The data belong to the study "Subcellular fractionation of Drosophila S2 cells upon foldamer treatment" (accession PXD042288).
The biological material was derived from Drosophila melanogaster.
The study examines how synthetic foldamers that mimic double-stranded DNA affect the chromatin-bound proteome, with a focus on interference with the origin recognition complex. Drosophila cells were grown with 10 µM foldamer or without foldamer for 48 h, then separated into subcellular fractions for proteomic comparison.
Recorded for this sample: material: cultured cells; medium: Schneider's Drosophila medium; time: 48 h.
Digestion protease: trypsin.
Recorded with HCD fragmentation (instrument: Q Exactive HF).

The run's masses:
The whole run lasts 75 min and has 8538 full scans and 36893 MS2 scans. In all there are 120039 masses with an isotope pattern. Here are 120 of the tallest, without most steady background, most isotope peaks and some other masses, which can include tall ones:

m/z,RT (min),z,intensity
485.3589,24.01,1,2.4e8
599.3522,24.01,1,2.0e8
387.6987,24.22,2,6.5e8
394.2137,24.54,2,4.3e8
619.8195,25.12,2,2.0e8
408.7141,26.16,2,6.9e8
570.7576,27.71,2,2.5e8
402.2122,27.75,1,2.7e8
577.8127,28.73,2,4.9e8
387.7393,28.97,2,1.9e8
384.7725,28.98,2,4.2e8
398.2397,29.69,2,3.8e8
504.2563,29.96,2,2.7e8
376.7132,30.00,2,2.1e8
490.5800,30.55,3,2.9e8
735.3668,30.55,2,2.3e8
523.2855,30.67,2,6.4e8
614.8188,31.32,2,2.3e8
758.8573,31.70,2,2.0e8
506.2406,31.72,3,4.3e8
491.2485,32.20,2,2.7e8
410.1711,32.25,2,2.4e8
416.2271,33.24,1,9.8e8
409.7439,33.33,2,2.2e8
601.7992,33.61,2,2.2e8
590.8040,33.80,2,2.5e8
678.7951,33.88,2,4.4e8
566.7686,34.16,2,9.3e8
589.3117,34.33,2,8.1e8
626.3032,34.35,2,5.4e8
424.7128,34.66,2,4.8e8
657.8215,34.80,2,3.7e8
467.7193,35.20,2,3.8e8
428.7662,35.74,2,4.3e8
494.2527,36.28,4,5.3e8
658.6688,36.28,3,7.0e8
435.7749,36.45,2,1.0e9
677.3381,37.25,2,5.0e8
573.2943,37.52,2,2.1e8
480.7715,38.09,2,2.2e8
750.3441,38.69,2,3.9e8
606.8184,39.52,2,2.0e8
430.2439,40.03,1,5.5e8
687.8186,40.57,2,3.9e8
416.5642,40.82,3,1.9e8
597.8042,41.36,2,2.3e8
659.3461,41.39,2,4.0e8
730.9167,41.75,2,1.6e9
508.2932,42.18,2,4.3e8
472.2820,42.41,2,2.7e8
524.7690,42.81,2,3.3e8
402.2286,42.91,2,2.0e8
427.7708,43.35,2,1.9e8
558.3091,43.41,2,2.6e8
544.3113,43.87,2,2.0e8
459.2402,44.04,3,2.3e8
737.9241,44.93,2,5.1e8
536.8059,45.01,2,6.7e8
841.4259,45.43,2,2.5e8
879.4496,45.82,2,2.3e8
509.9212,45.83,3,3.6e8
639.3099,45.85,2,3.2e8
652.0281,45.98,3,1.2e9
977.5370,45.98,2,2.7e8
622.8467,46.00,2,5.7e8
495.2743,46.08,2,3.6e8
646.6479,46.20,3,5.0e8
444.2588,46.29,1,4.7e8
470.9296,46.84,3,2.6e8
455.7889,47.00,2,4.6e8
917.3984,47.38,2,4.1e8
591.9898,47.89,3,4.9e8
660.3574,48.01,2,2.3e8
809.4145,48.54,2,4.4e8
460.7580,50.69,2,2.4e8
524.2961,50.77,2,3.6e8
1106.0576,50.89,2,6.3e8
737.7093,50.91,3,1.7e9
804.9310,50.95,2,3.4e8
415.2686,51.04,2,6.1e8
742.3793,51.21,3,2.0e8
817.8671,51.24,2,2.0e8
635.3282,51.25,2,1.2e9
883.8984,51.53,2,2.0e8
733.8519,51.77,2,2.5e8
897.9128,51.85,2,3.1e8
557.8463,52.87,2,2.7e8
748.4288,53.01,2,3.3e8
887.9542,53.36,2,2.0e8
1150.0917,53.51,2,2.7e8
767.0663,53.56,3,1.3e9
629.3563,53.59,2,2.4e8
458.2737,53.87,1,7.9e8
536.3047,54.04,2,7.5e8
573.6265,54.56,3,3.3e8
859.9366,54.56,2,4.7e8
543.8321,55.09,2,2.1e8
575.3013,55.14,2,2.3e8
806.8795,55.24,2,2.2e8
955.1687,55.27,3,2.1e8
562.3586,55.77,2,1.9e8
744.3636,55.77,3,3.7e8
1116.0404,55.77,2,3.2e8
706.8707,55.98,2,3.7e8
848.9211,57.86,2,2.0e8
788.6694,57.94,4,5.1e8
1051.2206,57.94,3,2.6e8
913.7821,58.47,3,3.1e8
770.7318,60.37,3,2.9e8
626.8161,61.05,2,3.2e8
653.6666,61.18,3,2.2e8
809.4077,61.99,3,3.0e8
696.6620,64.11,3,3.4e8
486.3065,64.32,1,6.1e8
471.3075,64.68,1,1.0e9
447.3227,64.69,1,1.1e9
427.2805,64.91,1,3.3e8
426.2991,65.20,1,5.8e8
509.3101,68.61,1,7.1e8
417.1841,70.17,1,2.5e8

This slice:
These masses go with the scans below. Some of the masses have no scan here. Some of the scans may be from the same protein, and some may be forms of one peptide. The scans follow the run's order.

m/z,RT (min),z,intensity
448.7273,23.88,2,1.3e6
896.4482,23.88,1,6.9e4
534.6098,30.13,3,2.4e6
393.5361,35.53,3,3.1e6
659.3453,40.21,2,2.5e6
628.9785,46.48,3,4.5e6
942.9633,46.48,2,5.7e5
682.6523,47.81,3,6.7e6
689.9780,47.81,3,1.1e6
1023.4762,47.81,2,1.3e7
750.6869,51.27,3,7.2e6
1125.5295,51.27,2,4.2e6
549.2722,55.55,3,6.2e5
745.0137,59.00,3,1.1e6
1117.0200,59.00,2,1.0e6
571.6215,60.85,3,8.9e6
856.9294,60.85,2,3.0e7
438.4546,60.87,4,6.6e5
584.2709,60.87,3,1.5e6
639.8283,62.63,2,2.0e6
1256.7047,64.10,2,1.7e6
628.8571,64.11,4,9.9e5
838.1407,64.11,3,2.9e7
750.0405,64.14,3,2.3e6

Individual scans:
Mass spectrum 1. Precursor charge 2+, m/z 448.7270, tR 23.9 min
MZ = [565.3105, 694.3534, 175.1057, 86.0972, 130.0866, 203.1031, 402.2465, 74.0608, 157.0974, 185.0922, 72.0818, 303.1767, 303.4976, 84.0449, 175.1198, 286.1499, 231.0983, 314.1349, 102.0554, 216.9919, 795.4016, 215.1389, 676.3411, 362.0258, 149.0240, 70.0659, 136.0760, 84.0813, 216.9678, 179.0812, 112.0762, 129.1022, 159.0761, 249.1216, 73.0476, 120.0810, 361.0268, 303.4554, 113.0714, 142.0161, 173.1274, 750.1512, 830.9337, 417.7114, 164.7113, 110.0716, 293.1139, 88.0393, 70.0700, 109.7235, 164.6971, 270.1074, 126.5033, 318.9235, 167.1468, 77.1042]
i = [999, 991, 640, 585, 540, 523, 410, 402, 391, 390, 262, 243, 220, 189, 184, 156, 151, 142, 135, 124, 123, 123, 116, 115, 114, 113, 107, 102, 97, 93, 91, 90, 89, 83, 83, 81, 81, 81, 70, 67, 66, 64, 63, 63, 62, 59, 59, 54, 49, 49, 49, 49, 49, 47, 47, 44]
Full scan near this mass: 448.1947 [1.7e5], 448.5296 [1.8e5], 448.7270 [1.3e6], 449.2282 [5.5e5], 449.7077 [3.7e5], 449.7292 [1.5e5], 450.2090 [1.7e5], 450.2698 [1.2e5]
Suggested sequence: TTEYVQR - 0.99
Peak identities: {"y_4": 565.31, "y_5": 694.35, "a_2": 175.11, "b_2": 203.10, "y_3": 402.25, "a_1": 74.06, "b_2-H2O": 185.09, "imm. V": 72.08, "y_2": 303.18, "imm. E-H2O": 84.04, "y_1": 175.12, "y_2-NH3": 286.15, "internal TE": 231.10, "b_3-H2O": 314.13, "imm. E": 102.06, "y_6": 795.40, "y_5-H2O": 676.34, "imm. Y": 136.08, "internal EY": 293.11}

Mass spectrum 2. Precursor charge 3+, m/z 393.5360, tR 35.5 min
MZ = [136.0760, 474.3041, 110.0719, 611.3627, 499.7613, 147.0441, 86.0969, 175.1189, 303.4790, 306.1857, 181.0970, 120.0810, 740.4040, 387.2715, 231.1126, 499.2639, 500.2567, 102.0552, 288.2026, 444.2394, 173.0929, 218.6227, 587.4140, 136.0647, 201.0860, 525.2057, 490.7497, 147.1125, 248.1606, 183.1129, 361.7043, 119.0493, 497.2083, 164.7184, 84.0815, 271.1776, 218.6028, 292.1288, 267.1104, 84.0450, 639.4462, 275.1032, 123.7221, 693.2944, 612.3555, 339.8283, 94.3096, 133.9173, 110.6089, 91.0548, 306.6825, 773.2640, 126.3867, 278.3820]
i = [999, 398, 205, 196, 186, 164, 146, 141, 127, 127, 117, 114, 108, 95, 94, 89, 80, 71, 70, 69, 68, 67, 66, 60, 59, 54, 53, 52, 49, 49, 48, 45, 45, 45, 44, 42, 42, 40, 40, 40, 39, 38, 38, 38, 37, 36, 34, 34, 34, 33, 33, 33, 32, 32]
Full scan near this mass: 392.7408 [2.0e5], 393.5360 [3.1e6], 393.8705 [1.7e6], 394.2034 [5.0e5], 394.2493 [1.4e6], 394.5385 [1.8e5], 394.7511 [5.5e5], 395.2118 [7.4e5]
Suggested sequence: YQFEHSVLR - 0.99
Peak identities: {"imm. Y": 136.08, "y_4": 474.30, "imm. H": 110.07, "y_5": 611.36, "y_8-NH3^2+": 499.76, "imm. L/I": 86.10, "y_1": 175.12, "y_5^2+": 306.19, "imm. F": 120.08, "y_6": 740.40, "y_3": 387.27, "y_8-H2O^2+": 499.26, "imm. E": 102.06, "y_2": 288.20, "y_7^2+": 444.24, "y_6-H2O^2+": 361.70, "y_2-NH3": 271.18, "b_2": 292.13, "internal EH": 267.11, "imm. E-H2O": 84.05, "b_2-NH3": 275.10}

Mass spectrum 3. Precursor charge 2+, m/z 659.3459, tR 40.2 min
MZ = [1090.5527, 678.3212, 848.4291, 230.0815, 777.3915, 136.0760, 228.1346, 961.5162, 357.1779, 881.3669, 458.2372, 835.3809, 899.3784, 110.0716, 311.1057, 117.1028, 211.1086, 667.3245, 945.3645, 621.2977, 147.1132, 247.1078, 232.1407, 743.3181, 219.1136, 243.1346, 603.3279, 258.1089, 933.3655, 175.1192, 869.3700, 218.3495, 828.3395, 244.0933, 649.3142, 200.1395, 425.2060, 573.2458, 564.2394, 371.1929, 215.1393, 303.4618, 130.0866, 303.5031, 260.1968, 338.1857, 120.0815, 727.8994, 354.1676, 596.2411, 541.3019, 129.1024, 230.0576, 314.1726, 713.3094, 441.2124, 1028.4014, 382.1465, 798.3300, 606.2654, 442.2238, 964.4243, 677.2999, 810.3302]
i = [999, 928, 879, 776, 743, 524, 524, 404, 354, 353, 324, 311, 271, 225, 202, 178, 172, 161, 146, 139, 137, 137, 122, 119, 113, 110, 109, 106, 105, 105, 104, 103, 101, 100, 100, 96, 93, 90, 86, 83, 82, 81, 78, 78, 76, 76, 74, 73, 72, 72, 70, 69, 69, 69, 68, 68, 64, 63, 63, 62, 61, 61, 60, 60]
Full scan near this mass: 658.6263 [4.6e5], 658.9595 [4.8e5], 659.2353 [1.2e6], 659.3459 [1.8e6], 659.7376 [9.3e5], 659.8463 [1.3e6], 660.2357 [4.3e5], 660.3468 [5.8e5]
Suggested sequence: VQELAVGYPEGR - 0.99
Peak identities: {"y_10": 1090.55, "y_6": 678.32, "y_8": 848.43, "y_7": 777.39, "imm. Y": 136.08, "b_2": 228.13, "y_9": 961.52, "b_3": 357.18, "y_4": 458.24, "b_2-NH3": 211.11, "y_5": 621.30, "y_2": 232.14, "internal EL": 243.13, "internal QE": 258.11, "y_1": 175.12, "a_2": 200.14, "internal QEL": 371.19, "internal EL-CO": 215.14, "b_5": 541.30, "internal ELA": 314.17, "y_4-NH3": 441.21}

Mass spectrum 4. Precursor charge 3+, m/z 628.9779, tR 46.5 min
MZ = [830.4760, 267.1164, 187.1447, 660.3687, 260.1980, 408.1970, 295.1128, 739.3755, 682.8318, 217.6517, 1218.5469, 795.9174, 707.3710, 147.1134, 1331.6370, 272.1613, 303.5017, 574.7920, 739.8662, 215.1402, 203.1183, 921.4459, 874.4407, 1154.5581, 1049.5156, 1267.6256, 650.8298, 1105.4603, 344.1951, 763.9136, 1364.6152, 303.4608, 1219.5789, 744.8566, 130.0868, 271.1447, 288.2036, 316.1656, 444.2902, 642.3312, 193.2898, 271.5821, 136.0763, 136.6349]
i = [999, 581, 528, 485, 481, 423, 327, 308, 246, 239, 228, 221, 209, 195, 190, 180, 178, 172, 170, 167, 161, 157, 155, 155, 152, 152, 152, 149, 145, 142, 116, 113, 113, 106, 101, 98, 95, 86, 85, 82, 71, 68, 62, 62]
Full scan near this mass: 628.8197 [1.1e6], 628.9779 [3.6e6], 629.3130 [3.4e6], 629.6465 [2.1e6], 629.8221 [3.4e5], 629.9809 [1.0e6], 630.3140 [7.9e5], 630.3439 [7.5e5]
Suggested sequence: M[Oxidation]FLLTDVQNM[Oxidation]REDLK - 0.99
Peak identities: {"a_2": 267.12, "internal LT-CO": 187.14, "y_5": 660.37, "y_2": 260.20, "b_3": 408.20, "b_2": 295.11, "y_12^2+": 739.38, "y_11^2+": 682.83, "y_13^2+": 795.92, "y_12-CH4SO^2+": 707.37, "y_1": 147.11, "y_9^2+": 574.79, "internal LT": 215.14, "y_7": 921.45, "y_8": 1049.52, "y_11-CH4SO^2+": 650.83, "y_13-CH4SO^2+": 763.91, "y_1-NH3": 130.09}

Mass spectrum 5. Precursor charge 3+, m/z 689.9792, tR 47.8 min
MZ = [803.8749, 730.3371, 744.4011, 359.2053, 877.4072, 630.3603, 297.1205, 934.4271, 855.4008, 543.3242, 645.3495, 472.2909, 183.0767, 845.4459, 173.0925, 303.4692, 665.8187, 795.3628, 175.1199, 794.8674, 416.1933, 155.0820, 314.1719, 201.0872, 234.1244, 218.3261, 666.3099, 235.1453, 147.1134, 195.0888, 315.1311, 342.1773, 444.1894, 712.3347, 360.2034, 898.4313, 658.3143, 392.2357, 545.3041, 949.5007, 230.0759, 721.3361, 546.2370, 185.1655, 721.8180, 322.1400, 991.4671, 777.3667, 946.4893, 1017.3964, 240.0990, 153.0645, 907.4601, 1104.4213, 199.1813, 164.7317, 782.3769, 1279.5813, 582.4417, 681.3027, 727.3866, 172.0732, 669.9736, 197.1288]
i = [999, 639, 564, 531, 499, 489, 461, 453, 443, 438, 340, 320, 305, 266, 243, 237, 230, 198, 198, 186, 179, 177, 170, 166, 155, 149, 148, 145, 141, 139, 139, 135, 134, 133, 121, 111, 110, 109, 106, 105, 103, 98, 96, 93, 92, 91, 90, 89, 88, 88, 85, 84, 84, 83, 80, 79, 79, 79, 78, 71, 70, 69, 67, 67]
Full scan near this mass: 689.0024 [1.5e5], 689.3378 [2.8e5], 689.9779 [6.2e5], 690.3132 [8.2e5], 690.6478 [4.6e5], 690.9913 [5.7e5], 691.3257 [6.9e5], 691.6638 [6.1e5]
Suggested sequence: EANFFESTSSTTNSALPSR, carrying a sodium ion in place of a proton (+21.982 Da) at an undetermined site - 0.90
Peak identities: {"y_15^2+": 803.87, "y_14^2+": 730.34, "y_7": 744.40, "y_3": 359.21, "y_16^2+": 877.41, "y_6": 630.36, "b_3-H2O": 297.12, "y_17^2+": 934.43, "y_5": 543.32, "y_4": 472.29, "b_2-H2O": 183.08, "y_8": 845.45, "a_2": 173.09, "y_15-NH3^2+": 795.36, "y_1": 175.12, "y_15-H2O^2+": 794.87, "b_2": 201.09, "b_3": 315.13, "y_3-NH3": 342.18, "b_4-H2O": 444.19, "y_14-H2O^2+": 721.34, "y_14-NH3^2+": 721.82, "y_9": 946.49, "b_9-H2O": 1017.40, "b_10-H2O": 1104.42}

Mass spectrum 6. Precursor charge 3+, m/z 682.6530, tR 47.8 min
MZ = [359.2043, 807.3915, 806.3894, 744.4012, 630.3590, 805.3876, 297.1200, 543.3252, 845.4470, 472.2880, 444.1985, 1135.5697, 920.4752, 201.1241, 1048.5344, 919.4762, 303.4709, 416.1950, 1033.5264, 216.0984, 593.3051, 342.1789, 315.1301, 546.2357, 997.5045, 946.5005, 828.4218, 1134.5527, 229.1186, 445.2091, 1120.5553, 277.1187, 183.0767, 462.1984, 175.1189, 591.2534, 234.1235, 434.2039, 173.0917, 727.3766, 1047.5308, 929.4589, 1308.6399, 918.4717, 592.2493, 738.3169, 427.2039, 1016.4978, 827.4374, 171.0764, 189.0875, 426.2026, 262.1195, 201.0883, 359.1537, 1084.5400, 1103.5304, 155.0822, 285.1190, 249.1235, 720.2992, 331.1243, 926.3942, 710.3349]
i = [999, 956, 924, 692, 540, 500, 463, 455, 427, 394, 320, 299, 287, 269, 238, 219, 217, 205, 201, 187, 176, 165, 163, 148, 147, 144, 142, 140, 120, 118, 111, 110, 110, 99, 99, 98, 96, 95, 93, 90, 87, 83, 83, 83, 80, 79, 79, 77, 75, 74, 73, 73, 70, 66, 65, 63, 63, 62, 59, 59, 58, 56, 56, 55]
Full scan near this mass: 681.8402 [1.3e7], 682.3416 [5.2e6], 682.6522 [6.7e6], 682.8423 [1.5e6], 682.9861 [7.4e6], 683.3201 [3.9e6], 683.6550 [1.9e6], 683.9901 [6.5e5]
Compared with scan 5, the neutral mass is about 21.98 Da lighter. Recurring here: that scan's y_1, y_3, y_4, y_5, y_6, y_7, y_8 and y_9.
Suggested sequence: EANFFESTSSTTNSALPSR - 0.99
Peak identities: {"y_3": 359.20, "y_7": 744.40, "y_6": 630.36, "b_3-H2O": 297.12, "y_5": 543.33, "y_8": 845.45, "y_4": 472.29, "y_10": 1033.53, "internal TN": 216.10, "y_3-NH3": 342.18, "b_3": 315.13, "y_9": 946.50, "y_8-NH3": 828.42, "y_11": 1120.56, "internal FE": 277.12, "b_2-H2O": 183.08, "b_4": 462.20, "y_1": 175.12, "b_5-H2O": 591.25, "internal NF-CO": 234.12, "a_4": 434.20, "a_2": 173.09, "y_7-NH3": 727.38, "y_13": 1308.64, "b_6": 738.32, "y_10-NH3": 1016.50, "y_8-H2O": 827.44, "internal ST-H2O": 171.08, "internal ST": 189.09, "internal NF": 262.12, "b_2": 201.09, "y_11-NH3": 1103.53, "internal FE-CO": 249.12, "b_6-H2O": 720.30, "b_8": 926.39, "y_14-H2O^2+": 710.33}

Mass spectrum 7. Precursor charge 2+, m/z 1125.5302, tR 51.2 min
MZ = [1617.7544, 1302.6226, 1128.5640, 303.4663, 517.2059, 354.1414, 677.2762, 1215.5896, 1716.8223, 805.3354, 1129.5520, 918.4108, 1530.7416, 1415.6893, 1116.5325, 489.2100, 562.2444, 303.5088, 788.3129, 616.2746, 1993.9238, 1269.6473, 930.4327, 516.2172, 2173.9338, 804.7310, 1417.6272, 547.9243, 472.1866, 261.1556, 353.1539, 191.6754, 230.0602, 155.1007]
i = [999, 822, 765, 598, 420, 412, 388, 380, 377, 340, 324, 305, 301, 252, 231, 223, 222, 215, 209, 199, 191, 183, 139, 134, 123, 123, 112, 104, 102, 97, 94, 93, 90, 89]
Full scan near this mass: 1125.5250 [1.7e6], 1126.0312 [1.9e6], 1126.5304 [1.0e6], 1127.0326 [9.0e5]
Suggested sequence: QQNYVSDISSPLIQDEGDNK - 0.99
Peak identities: {"y_15": 1617.75, "y_12": 1302.62, "y_10": 1128.56, "b_4-NH3": 517.21, "b_3-NH3": 354.14, "y_6": 677.28, "y_11": 1215.59, "y_16": 1716.82, "y_7": 805.34, "y_8": 918.41, "y_14": 1530.74, "y_13": 1415.69, "prec-H2O^2+": 1116.53, "y_5": 562.24, "y_7-NH3": 788.31, "b_5-NH3": 616.27, "y_18": 1993.92, "b_8-H2O": 930.43, "b_4-H2O": 516.22, "y_2": 261.16, "b_3-H2O": 353.15}

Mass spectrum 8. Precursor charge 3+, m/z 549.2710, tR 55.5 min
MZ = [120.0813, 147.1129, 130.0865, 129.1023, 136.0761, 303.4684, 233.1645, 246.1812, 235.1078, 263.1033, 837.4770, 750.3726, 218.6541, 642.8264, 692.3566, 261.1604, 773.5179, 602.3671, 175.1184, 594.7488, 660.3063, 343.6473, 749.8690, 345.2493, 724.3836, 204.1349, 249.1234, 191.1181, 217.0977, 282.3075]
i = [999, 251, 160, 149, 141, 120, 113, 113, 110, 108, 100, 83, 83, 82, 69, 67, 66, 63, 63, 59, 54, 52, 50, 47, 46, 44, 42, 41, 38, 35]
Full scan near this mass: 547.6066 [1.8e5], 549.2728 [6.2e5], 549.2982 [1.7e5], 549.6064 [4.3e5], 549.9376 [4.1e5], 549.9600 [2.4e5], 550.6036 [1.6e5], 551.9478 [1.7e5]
Suggested sequence: FDVSQYAPEEIVVK, carrying a sodium ion in place of a proton (+21.982 Da) at an undetermined site - 0.40
Peak identities: {"imm. F": 120.08, "y_1": 147.11, "y_1-NH3": 130.09, "y_1-H2O": 129.10, "imm. Y": 136.08, "y_2": 246.18, "a_2": 235.11, "b_2": 263.10, "y_13^2+ M+1": 750.37, "y_11^2+": 642.83, "y_12^2+": 692.36, "y_13^2+": 749.87, "y_3": 345.25}

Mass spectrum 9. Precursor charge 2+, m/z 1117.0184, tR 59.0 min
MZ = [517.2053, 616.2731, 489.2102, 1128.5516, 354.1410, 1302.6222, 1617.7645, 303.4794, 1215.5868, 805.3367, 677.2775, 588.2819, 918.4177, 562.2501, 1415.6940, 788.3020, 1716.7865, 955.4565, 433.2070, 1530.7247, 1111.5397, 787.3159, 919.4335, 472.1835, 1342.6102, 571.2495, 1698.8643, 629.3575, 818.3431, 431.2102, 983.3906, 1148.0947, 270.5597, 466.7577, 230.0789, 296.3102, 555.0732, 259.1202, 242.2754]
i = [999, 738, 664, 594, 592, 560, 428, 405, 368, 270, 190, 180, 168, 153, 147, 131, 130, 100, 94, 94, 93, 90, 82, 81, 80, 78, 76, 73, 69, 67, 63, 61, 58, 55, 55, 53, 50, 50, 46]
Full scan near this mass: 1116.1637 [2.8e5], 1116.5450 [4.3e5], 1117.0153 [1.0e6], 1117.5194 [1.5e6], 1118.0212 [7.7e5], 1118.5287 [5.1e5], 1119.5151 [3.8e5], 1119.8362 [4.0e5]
Relative to scan 7, the neutral mass is about 17.02 Da lighter. Shared peaks include scan 7's y_7, y_8, y_10, y_11, y_12, y_13, y_14 and y_15.
Suggested sequence: [Gln->pyro-Glu]-QQNYVSDISSPLIQDEGDNK - 0.99
Peak identities: {"b_4": 517.21, "b_5": 616.27, "a_4": 489.21, "y_10": 1128.55, "b_3": 354.14, "y_12": 1302.62, "y_15": 1617.76, "y_11": 1215.59, "y_7": 805.34, "y_6": 677.28, "a_5": 588.28, "y_8": 918.42, "y_5": 562.25, "y_13": 1415.69, "y_7-NH3": 788.30, "y_4": 433.21, "y_14": 1530.72, "y_10-NH3": 1111.54, "y_7-H2O": 787.32, "b_7": 818.34, "internal DN": 230.08}

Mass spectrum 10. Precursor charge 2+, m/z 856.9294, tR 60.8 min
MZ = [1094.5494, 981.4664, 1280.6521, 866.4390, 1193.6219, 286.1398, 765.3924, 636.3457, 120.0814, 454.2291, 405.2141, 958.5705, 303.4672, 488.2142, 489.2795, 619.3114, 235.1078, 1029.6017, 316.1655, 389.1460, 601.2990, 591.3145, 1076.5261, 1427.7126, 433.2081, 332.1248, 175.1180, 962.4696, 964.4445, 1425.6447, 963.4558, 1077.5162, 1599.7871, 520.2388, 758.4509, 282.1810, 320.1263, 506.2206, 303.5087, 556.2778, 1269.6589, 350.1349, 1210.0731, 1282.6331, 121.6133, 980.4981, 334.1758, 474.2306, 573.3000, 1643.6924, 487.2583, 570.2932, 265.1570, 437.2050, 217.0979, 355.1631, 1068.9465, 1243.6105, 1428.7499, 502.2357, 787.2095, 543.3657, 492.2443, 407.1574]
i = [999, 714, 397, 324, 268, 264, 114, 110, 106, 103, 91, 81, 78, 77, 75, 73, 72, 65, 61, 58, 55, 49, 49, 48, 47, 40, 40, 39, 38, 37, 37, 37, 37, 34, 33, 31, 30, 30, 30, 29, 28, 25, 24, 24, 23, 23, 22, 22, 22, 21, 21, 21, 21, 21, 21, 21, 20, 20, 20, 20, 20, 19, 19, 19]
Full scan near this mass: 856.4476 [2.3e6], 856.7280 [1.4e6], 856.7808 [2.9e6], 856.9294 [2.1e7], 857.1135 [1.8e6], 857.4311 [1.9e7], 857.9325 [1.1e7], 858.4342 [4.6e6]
Suggested sequence: LGDFSVIDTEFSNIR - 0.99
Peak identities: {"y_9": 1094.55, "y_8": 981.47, "y_11": 1280.65, "y_7": 866.44, "y_10": 1193.62, "b_3": 286.14, "y_6": 765.39, "y_5": 636.35, "imm. F": 120.08, "a_4": 405.21, "y_4": 489.28, "b_6": 619.31, "internal FS": 235.11, "internal FSV-H2O": 316.17, "b_6-H2O": 601.30, "a_6": 591.31, "y_9-H2O": 1076.53, "y_12": 1427.71, "b_4": 433.21, "internal DFS-H2O": 332.12, "y_1": 175.12, "y_8-NH3": 964.44, "b_13": 1425.64, "y_8-H2O": 963.46, "b_10": 1077.52, "y_14": 1599.79, "b_5": 520.24, "internal GDF": 320.13, "internal DFS": 350.13, "internal FSV": 334.18, "internal FS-H2O": 217.10, "b_5-H2O": 502.24, "a_5": 492.24, "internal GDFS": 407.16}

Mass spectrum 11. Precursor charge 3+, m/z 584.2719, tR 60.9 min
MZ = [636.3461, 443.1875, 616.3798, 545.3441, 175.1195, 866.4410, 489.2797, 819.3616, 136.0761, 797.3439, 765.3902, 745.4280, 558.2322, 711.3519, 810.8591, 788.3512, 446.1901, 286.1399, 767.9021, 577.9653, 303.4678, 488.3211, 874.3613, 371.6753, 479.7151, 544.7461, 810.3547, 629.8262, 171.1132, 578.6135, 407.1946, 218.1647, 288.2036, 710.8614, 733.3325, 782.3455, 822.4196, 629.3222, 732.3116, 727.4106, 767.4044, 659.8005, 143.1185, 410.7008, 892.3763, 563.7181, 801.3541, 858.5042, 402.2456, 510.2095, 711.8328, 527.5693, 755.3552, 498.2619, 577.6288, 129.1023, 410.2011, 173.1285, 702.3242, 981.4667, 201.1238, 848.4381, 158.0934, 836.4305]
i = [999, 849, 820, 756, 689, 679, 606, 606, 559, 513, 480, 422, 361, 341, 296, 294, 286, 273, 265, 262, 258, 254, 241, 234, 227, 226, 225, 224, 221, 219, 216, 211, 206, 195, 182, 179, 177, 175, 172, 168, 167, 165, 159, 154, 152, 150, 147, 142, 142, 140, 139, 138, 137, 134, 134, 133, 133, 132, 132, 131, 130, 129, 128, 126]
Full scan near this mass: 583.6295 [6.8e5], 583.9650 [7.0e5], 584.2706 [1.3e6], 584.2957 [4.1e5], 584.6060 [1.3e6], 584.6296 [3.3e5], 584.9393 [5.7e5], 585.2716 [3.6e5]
Relative to scan 10, the neutral mass is about 37.95 Da heavier. The peaks in common include that scan's b_3, y_1, y_4, y_5, y_6 and y_7.
Suggested sequence: LGDFSVIDTEFSNIR, carrying a calcium ion in place of two protons (+37.947 Da) at an undetermined site - 0.90
Peak identities: {"y_5": 636.35, "y_1": 175.12, "y_7": 866.44, "y_4": 489.28, "y_14^2+": 819.36, "y_6": 765.39, "y_14-H2O^2+ M+1": 810.86, "b_3": 286.14, "y_14-H2O^2+": 810.35, "b_2": 171.11, "y_2": 288.20, "y_12^2+": 733.33, "y_11^2+": 659.80, "a_2": 143.12, "y_3": 402.25, "y_8^2+": 510.21, "y_13^3+": 527.57, "y_1-NH3": 158.09}

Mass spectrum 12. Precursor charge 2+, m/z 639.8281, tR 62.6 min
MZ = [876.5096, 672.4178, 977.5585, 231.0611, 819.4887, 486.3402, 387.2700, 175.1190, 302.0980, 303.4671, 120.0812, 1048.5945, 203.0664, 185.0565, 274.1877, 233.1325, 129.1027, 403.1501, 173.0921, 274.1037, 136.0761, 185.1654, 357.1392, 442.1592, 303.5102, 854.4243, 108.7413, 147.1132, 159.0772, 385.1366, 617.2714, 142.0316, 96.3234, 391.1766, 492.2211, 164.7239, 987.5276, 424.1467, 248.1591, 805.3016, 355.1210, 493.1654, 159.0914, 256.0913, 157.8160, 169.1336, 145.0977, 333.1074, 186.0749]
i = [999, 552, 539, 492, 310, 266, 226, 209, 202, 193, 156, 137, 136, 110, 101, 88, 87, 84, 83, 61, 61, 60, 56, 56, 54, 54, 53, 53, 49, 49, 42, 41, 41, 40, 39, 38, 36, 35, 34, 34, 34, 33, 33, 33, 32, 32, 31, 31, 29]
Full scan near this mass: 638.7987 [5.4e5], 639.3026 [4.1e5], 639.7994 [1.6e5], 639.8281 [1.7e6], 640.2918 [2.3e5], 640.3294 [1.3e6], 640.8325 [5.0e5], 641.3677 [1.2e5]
Suggested sequence: DDATGFWVLVR - 0.99
Peak identities: {"y_7": 876.51, "y_5": 672.42, "y_8": 977.56, "b_2": 231.06, "y_6": 819.49, "y_4": 486.34, "y_3": 387.27, "y_1": 175.12, "b_3": 302.10, "imm. F": 120.08, "y_9": 1048.59, "a_2": 203.07, "y_2": 274.19, "b_4": 403.15, "internal AT": 173.09, "a_3": 274.10, "b_5-H2O": 442.16, "internal TG": 159.08, "b_4-H2O": 385.14, "internal GFW": 391.18, "internal TGFW": 492.22, "imm. W": 159.09, "internal AT-CO": 145.10}

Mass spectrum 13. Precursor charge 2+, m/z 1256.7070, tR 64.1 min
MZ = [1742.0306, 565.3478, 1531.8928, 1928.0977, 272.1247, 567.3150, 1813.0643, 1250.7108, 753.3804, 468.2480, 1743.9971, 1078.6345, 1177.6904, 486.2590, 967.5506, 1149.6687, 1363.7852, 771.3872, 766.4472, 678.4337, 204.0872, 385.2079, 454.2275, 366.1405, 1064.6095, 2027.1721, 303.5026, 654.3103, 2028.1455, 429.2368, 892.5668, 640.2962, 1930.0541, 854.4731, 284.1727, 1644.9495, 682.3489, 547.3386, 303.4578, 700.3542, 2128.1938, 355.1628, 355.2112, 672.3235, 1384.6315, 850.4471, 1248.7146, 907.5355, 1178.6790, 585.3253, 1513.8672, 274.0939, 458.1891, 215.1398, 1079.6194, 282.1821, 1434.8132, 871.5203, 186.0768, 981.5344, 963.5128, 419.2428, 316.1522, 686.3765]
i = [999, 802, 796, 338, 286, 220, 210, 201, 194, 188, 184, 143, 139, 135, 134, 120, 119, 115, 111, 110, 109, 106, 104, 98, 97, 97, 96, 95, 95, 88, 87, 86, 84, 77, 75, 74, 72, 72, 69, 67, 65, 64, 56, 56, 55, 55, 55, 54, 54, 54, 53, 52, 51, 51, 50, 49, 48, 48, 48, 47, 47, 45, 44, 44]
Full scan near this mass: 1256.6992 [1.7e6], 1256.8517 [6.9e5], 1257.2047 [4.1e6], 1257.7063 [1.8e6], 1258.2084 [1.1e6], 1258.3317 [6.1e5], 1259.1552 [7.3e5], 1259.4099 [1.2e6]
Suggested sequence: DGVLTVDAPLPALTAGETLIPIAHK - 0.99
Peak identities: {"y_17": 1742.03, "y_5": 565.35, "y_15": 1531.89, "y_19": 1928.10, "b_3": 272.12, "b_6-H2O": 567.32, "y_18": 1813.06, "y_12": 1250.71, "b_8-H2O": 753.38, "b_5-H2O": 468.25, "y_10": 1078.63, "b_5": 486.26, "y_11": 1149.67, "y_13": 1363.79, "b_8": 771.39, "y_15^2+": 766.45, "y_6": 678.43, "b_4": 385.21, "y_21^2+": 1064.61, "y_20": 2027.17, "internal LTVD": 429.24, "y_8": 892.57, "b_20-H2O": 1930.05, "y_2": 284.17, "b_7-H2O": 682.35, "b_7": 700.35, "y_21": 2128.19, "y_3": 355.21, "b_9-H2O": 850.45, "b_6": 585.33, "y_15-H2O": 1513.87, "internal LT": 215.14, "internal APL": 282.18, "y_17^2+": 871.52, "b_10": 981.53, "b_10-H2O": 963.51, "internal PIAH": 419.24, "internal TVD": 316.15}

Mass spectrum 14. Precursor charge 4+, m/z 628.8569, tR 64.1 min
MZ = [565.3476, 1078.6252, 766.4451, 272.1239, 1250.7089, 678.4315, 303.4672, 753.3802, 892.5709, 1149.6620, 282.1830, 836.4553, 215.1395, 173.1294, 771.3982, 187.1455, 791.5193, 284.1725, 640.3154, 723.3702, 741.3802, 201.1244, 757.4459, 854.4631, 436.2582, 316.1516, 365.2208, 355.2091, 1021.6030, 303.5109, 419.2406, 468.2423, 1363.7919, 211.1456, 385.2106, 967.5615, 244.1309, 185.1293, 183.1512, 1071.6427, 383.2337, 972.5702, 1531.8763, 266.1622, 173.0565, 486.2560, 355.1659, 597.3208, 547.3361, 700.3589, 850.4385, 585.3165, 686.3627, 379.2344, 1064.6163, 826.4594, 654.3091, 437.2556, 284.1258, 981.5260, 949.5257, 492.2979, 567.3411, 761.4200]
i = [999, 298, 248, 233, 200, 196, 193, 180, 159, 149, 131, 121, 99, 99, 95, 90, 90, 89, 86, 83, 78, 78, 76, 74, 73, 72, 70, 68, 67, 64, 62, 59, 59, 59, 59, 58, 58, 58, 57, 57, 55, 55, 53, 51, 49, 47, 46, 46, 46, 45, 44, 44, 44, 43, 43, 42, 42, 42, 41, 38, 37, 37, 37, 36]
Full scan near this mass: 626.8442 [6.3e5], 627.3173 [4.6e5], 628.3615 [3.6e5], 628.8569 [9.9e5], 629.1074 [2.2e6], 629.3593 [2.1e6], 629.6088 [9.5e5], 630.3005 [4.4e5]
Same neutral mass as scan 13, in a different charge state and at about the same time. The peaks in common include that scan's y_8, y_10, y_11, y_12, y_13, y_15, y_15^2+ and y_21^2+.
Suggested sequence: DGVLTVDAPLPALTAGETLIPIAHK - 0.99
Peak identities: {"y_5": 565.35, "y_10": 1078.63, "y_15^2+": 766.45, "b_3": 272.12, "y_12": 1250.71, "y_6": 678.43, "b_8-H2O": 753.38, "y_8": 892.57, "y_11": 1149.66, "internal APL": 282.18, "internal LT": 215.14, "internal TV-CO": 173.13, "b_8": 771.40, "internal LT-CO": 187.15, "y_7": 791.52, "y_2": 284.17, "internal TV": 201.12, "y_15-H2O^2+": 757.45, "internal TVD": 316.15, "y_3": 355.21, "y_9": 1021.60, "internal PIAH": 419.24, "b_5-H2O": 468.24, "y_13": 1363.79, "internal PL": 211.15, "b_4": 385.21, "a_3": 244.13, "internal AL": 185.13, "internal PL-CO": 183.15, "y_15": 1531.88, "y_2-H2O": 266.16, "b_2": 173.06, "b_5": 486.26, "b_7": 700.36, "b_9-H2O": 850.44, "b_6": 585.32, "internal APLP": 379.23, "y_21^2+": 1064.62, "internal DAP": 284.13, "b_10": 981.53}

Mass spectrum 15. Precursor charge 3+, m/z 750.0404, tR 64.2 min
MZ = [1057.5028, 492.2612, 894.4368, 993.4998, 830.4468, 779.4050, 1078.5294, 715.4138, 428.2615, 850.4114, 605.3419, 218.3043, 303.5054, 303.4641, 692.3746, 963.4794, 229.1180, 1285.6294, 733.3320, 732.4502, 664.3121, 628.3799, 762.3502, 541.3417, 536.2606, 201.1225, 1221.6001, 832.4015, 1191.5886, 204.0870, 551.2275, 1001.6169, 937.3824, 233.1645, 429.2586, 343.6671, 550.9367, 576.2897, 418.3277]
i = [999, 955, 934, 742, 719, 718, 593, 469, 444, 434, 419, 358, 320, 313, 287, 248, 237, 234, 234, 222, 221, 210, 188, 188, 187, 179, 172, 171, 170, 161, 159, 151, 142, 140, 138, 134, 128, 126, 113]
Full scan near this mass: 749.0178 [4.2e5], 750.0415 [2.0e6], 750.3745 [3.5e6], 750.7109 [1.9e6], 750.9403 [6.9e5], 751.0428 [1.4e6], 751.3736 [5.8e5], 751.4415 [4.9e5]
Suggested sequence: IFM[Oxidation]GAQSVLDIYDSSLGM[Oxidation]LR - 0.99
Peak identities: {"y_9": 1057.50, "y_4": 492.26, "y_8": 894.44, "y_9-CH4SO": 993.50, "y_7": 779.41, "b_10": 1078.53, "y_7-CH4SO": 715.41, "y_4-CH4SO": 428.26, "b_8": 850.41, "y_5": 605.34, "y_6": 692.37, "b_9": 963.48, "internal LD": 229.12, "y_11": 1285.63, "b_7-H2O": 733.33, "b_6": 664.31, "y_6-CH4SO": 628.38, "y_5-CH4SO": 541.34, "b_5": 536.26, "internal SL": 201.12, "b_8-H2O": 832.40, "b_11": 1191.59, "a_2": 233.16}

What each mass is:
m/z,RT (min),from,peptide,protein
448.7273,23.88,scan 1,TTEYVQR,LD42289p (Q8MR16)
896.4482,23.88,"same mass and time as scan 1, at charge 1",TTEYVQR,LD42289p (Q8MR16)
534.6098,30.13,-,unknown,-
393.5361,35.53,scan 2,YQFEHSVLR,LD42289p (Q8MR16)
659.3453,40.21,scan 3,VQELAVGYPEGR,Ntan1
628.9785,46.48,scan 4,M[Oxidation]FLLTDVQNM[Oxidation]REDLK,Pfdn1
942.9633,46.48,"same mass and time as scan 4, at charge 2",M[Oxidation]FLLTDVQNM[Oxidation]REDLK,Pfdn1
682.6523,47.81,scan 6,EANFFESTSSTTNSALPSR,dHspB8
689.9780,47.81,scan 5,"EANFFESTSSTTNSALPSR plus a sodium ion in place of a proton (+21.982 Da), site not determined",dHspB8
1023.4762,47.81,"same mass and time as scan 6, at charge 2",EANFFESTSSTTNSALPSR,dHspB8
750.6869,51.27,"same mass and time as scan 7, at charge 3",QQNYVSDISSPLIQDEGDNK,dHspB8
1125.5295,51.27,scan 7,QQNYVSDISSPLIQDEGDNK,dHspB8
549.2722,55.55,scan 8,FDVSQYAPEEIVVK with a sodium ion in place of a proton (+21.982 Da) (unlocalised) (only a guess),"dHspB8, if the peptide is right"
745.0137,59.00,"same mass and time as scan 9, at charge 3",[Gln->pyro-Glu]-QQNYVSDISSPLIQDEGDNK,dHspB8
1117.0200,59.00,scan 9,[Gln->pyro-Glu]-QQNYVSDISSPLIQDEGDNK,dHspB8
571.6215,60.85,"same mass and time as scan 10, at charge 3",LGDFSVIDTEFSNIR,dHspB8
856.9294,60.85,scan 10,LGDFSVIDTEFSNIR,dHspB8
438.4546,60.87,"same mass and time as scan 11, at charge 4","LGDFSVIDTEFSNIR plus a calcium ion in place of two protons (+37.947 Da), site not determined",dHspB8
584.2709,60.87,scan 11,LGDFSVIDTEFSNIR with a calcium ion in place of two protons (+37.947 Da) (unlocalised),dHspB8
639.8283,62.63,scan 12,DDATGFWVLVR,Ntan1
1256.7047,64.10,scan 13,DGVLTVDAPLPALTAGETLIPIAHK,dHspB8
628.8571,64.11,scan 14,DGVLTVDAPLPALTAGETLIPIAHK,dHspB8
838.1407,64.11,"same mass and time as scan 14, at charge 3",DGVLTVDAPLPALTAGETLIPIAHK,dHspB8
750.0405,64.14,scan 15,IFM[Oxidation]GAQSVLDIYDSSLGM[Oxidation]LR,Ntan1

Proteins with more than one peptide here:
- Scans 1 and 2: 2 peptides of LD42289p (CG4036, Q8MR16). These scans cover residues 139-145 and 260-268 of its 310 residues.
- Scans 3, 12 and 15: 3 peptides of N-terminal amidohydrolase 1, isoform C (Ntan1, Q7KIS4). These scans cover residues 110-121, 209-228 and 299-309 of its 310 residues.
- Scans 5, 6, 7, 9, 10, 11, 13 and 14: 4 peptides of LD37169p (dHspB8, Q9VWG1). These scans cover residues 13-27, 52-70, 74-93 and 159-183 of its 183 residues. Scan 8 may belong here too.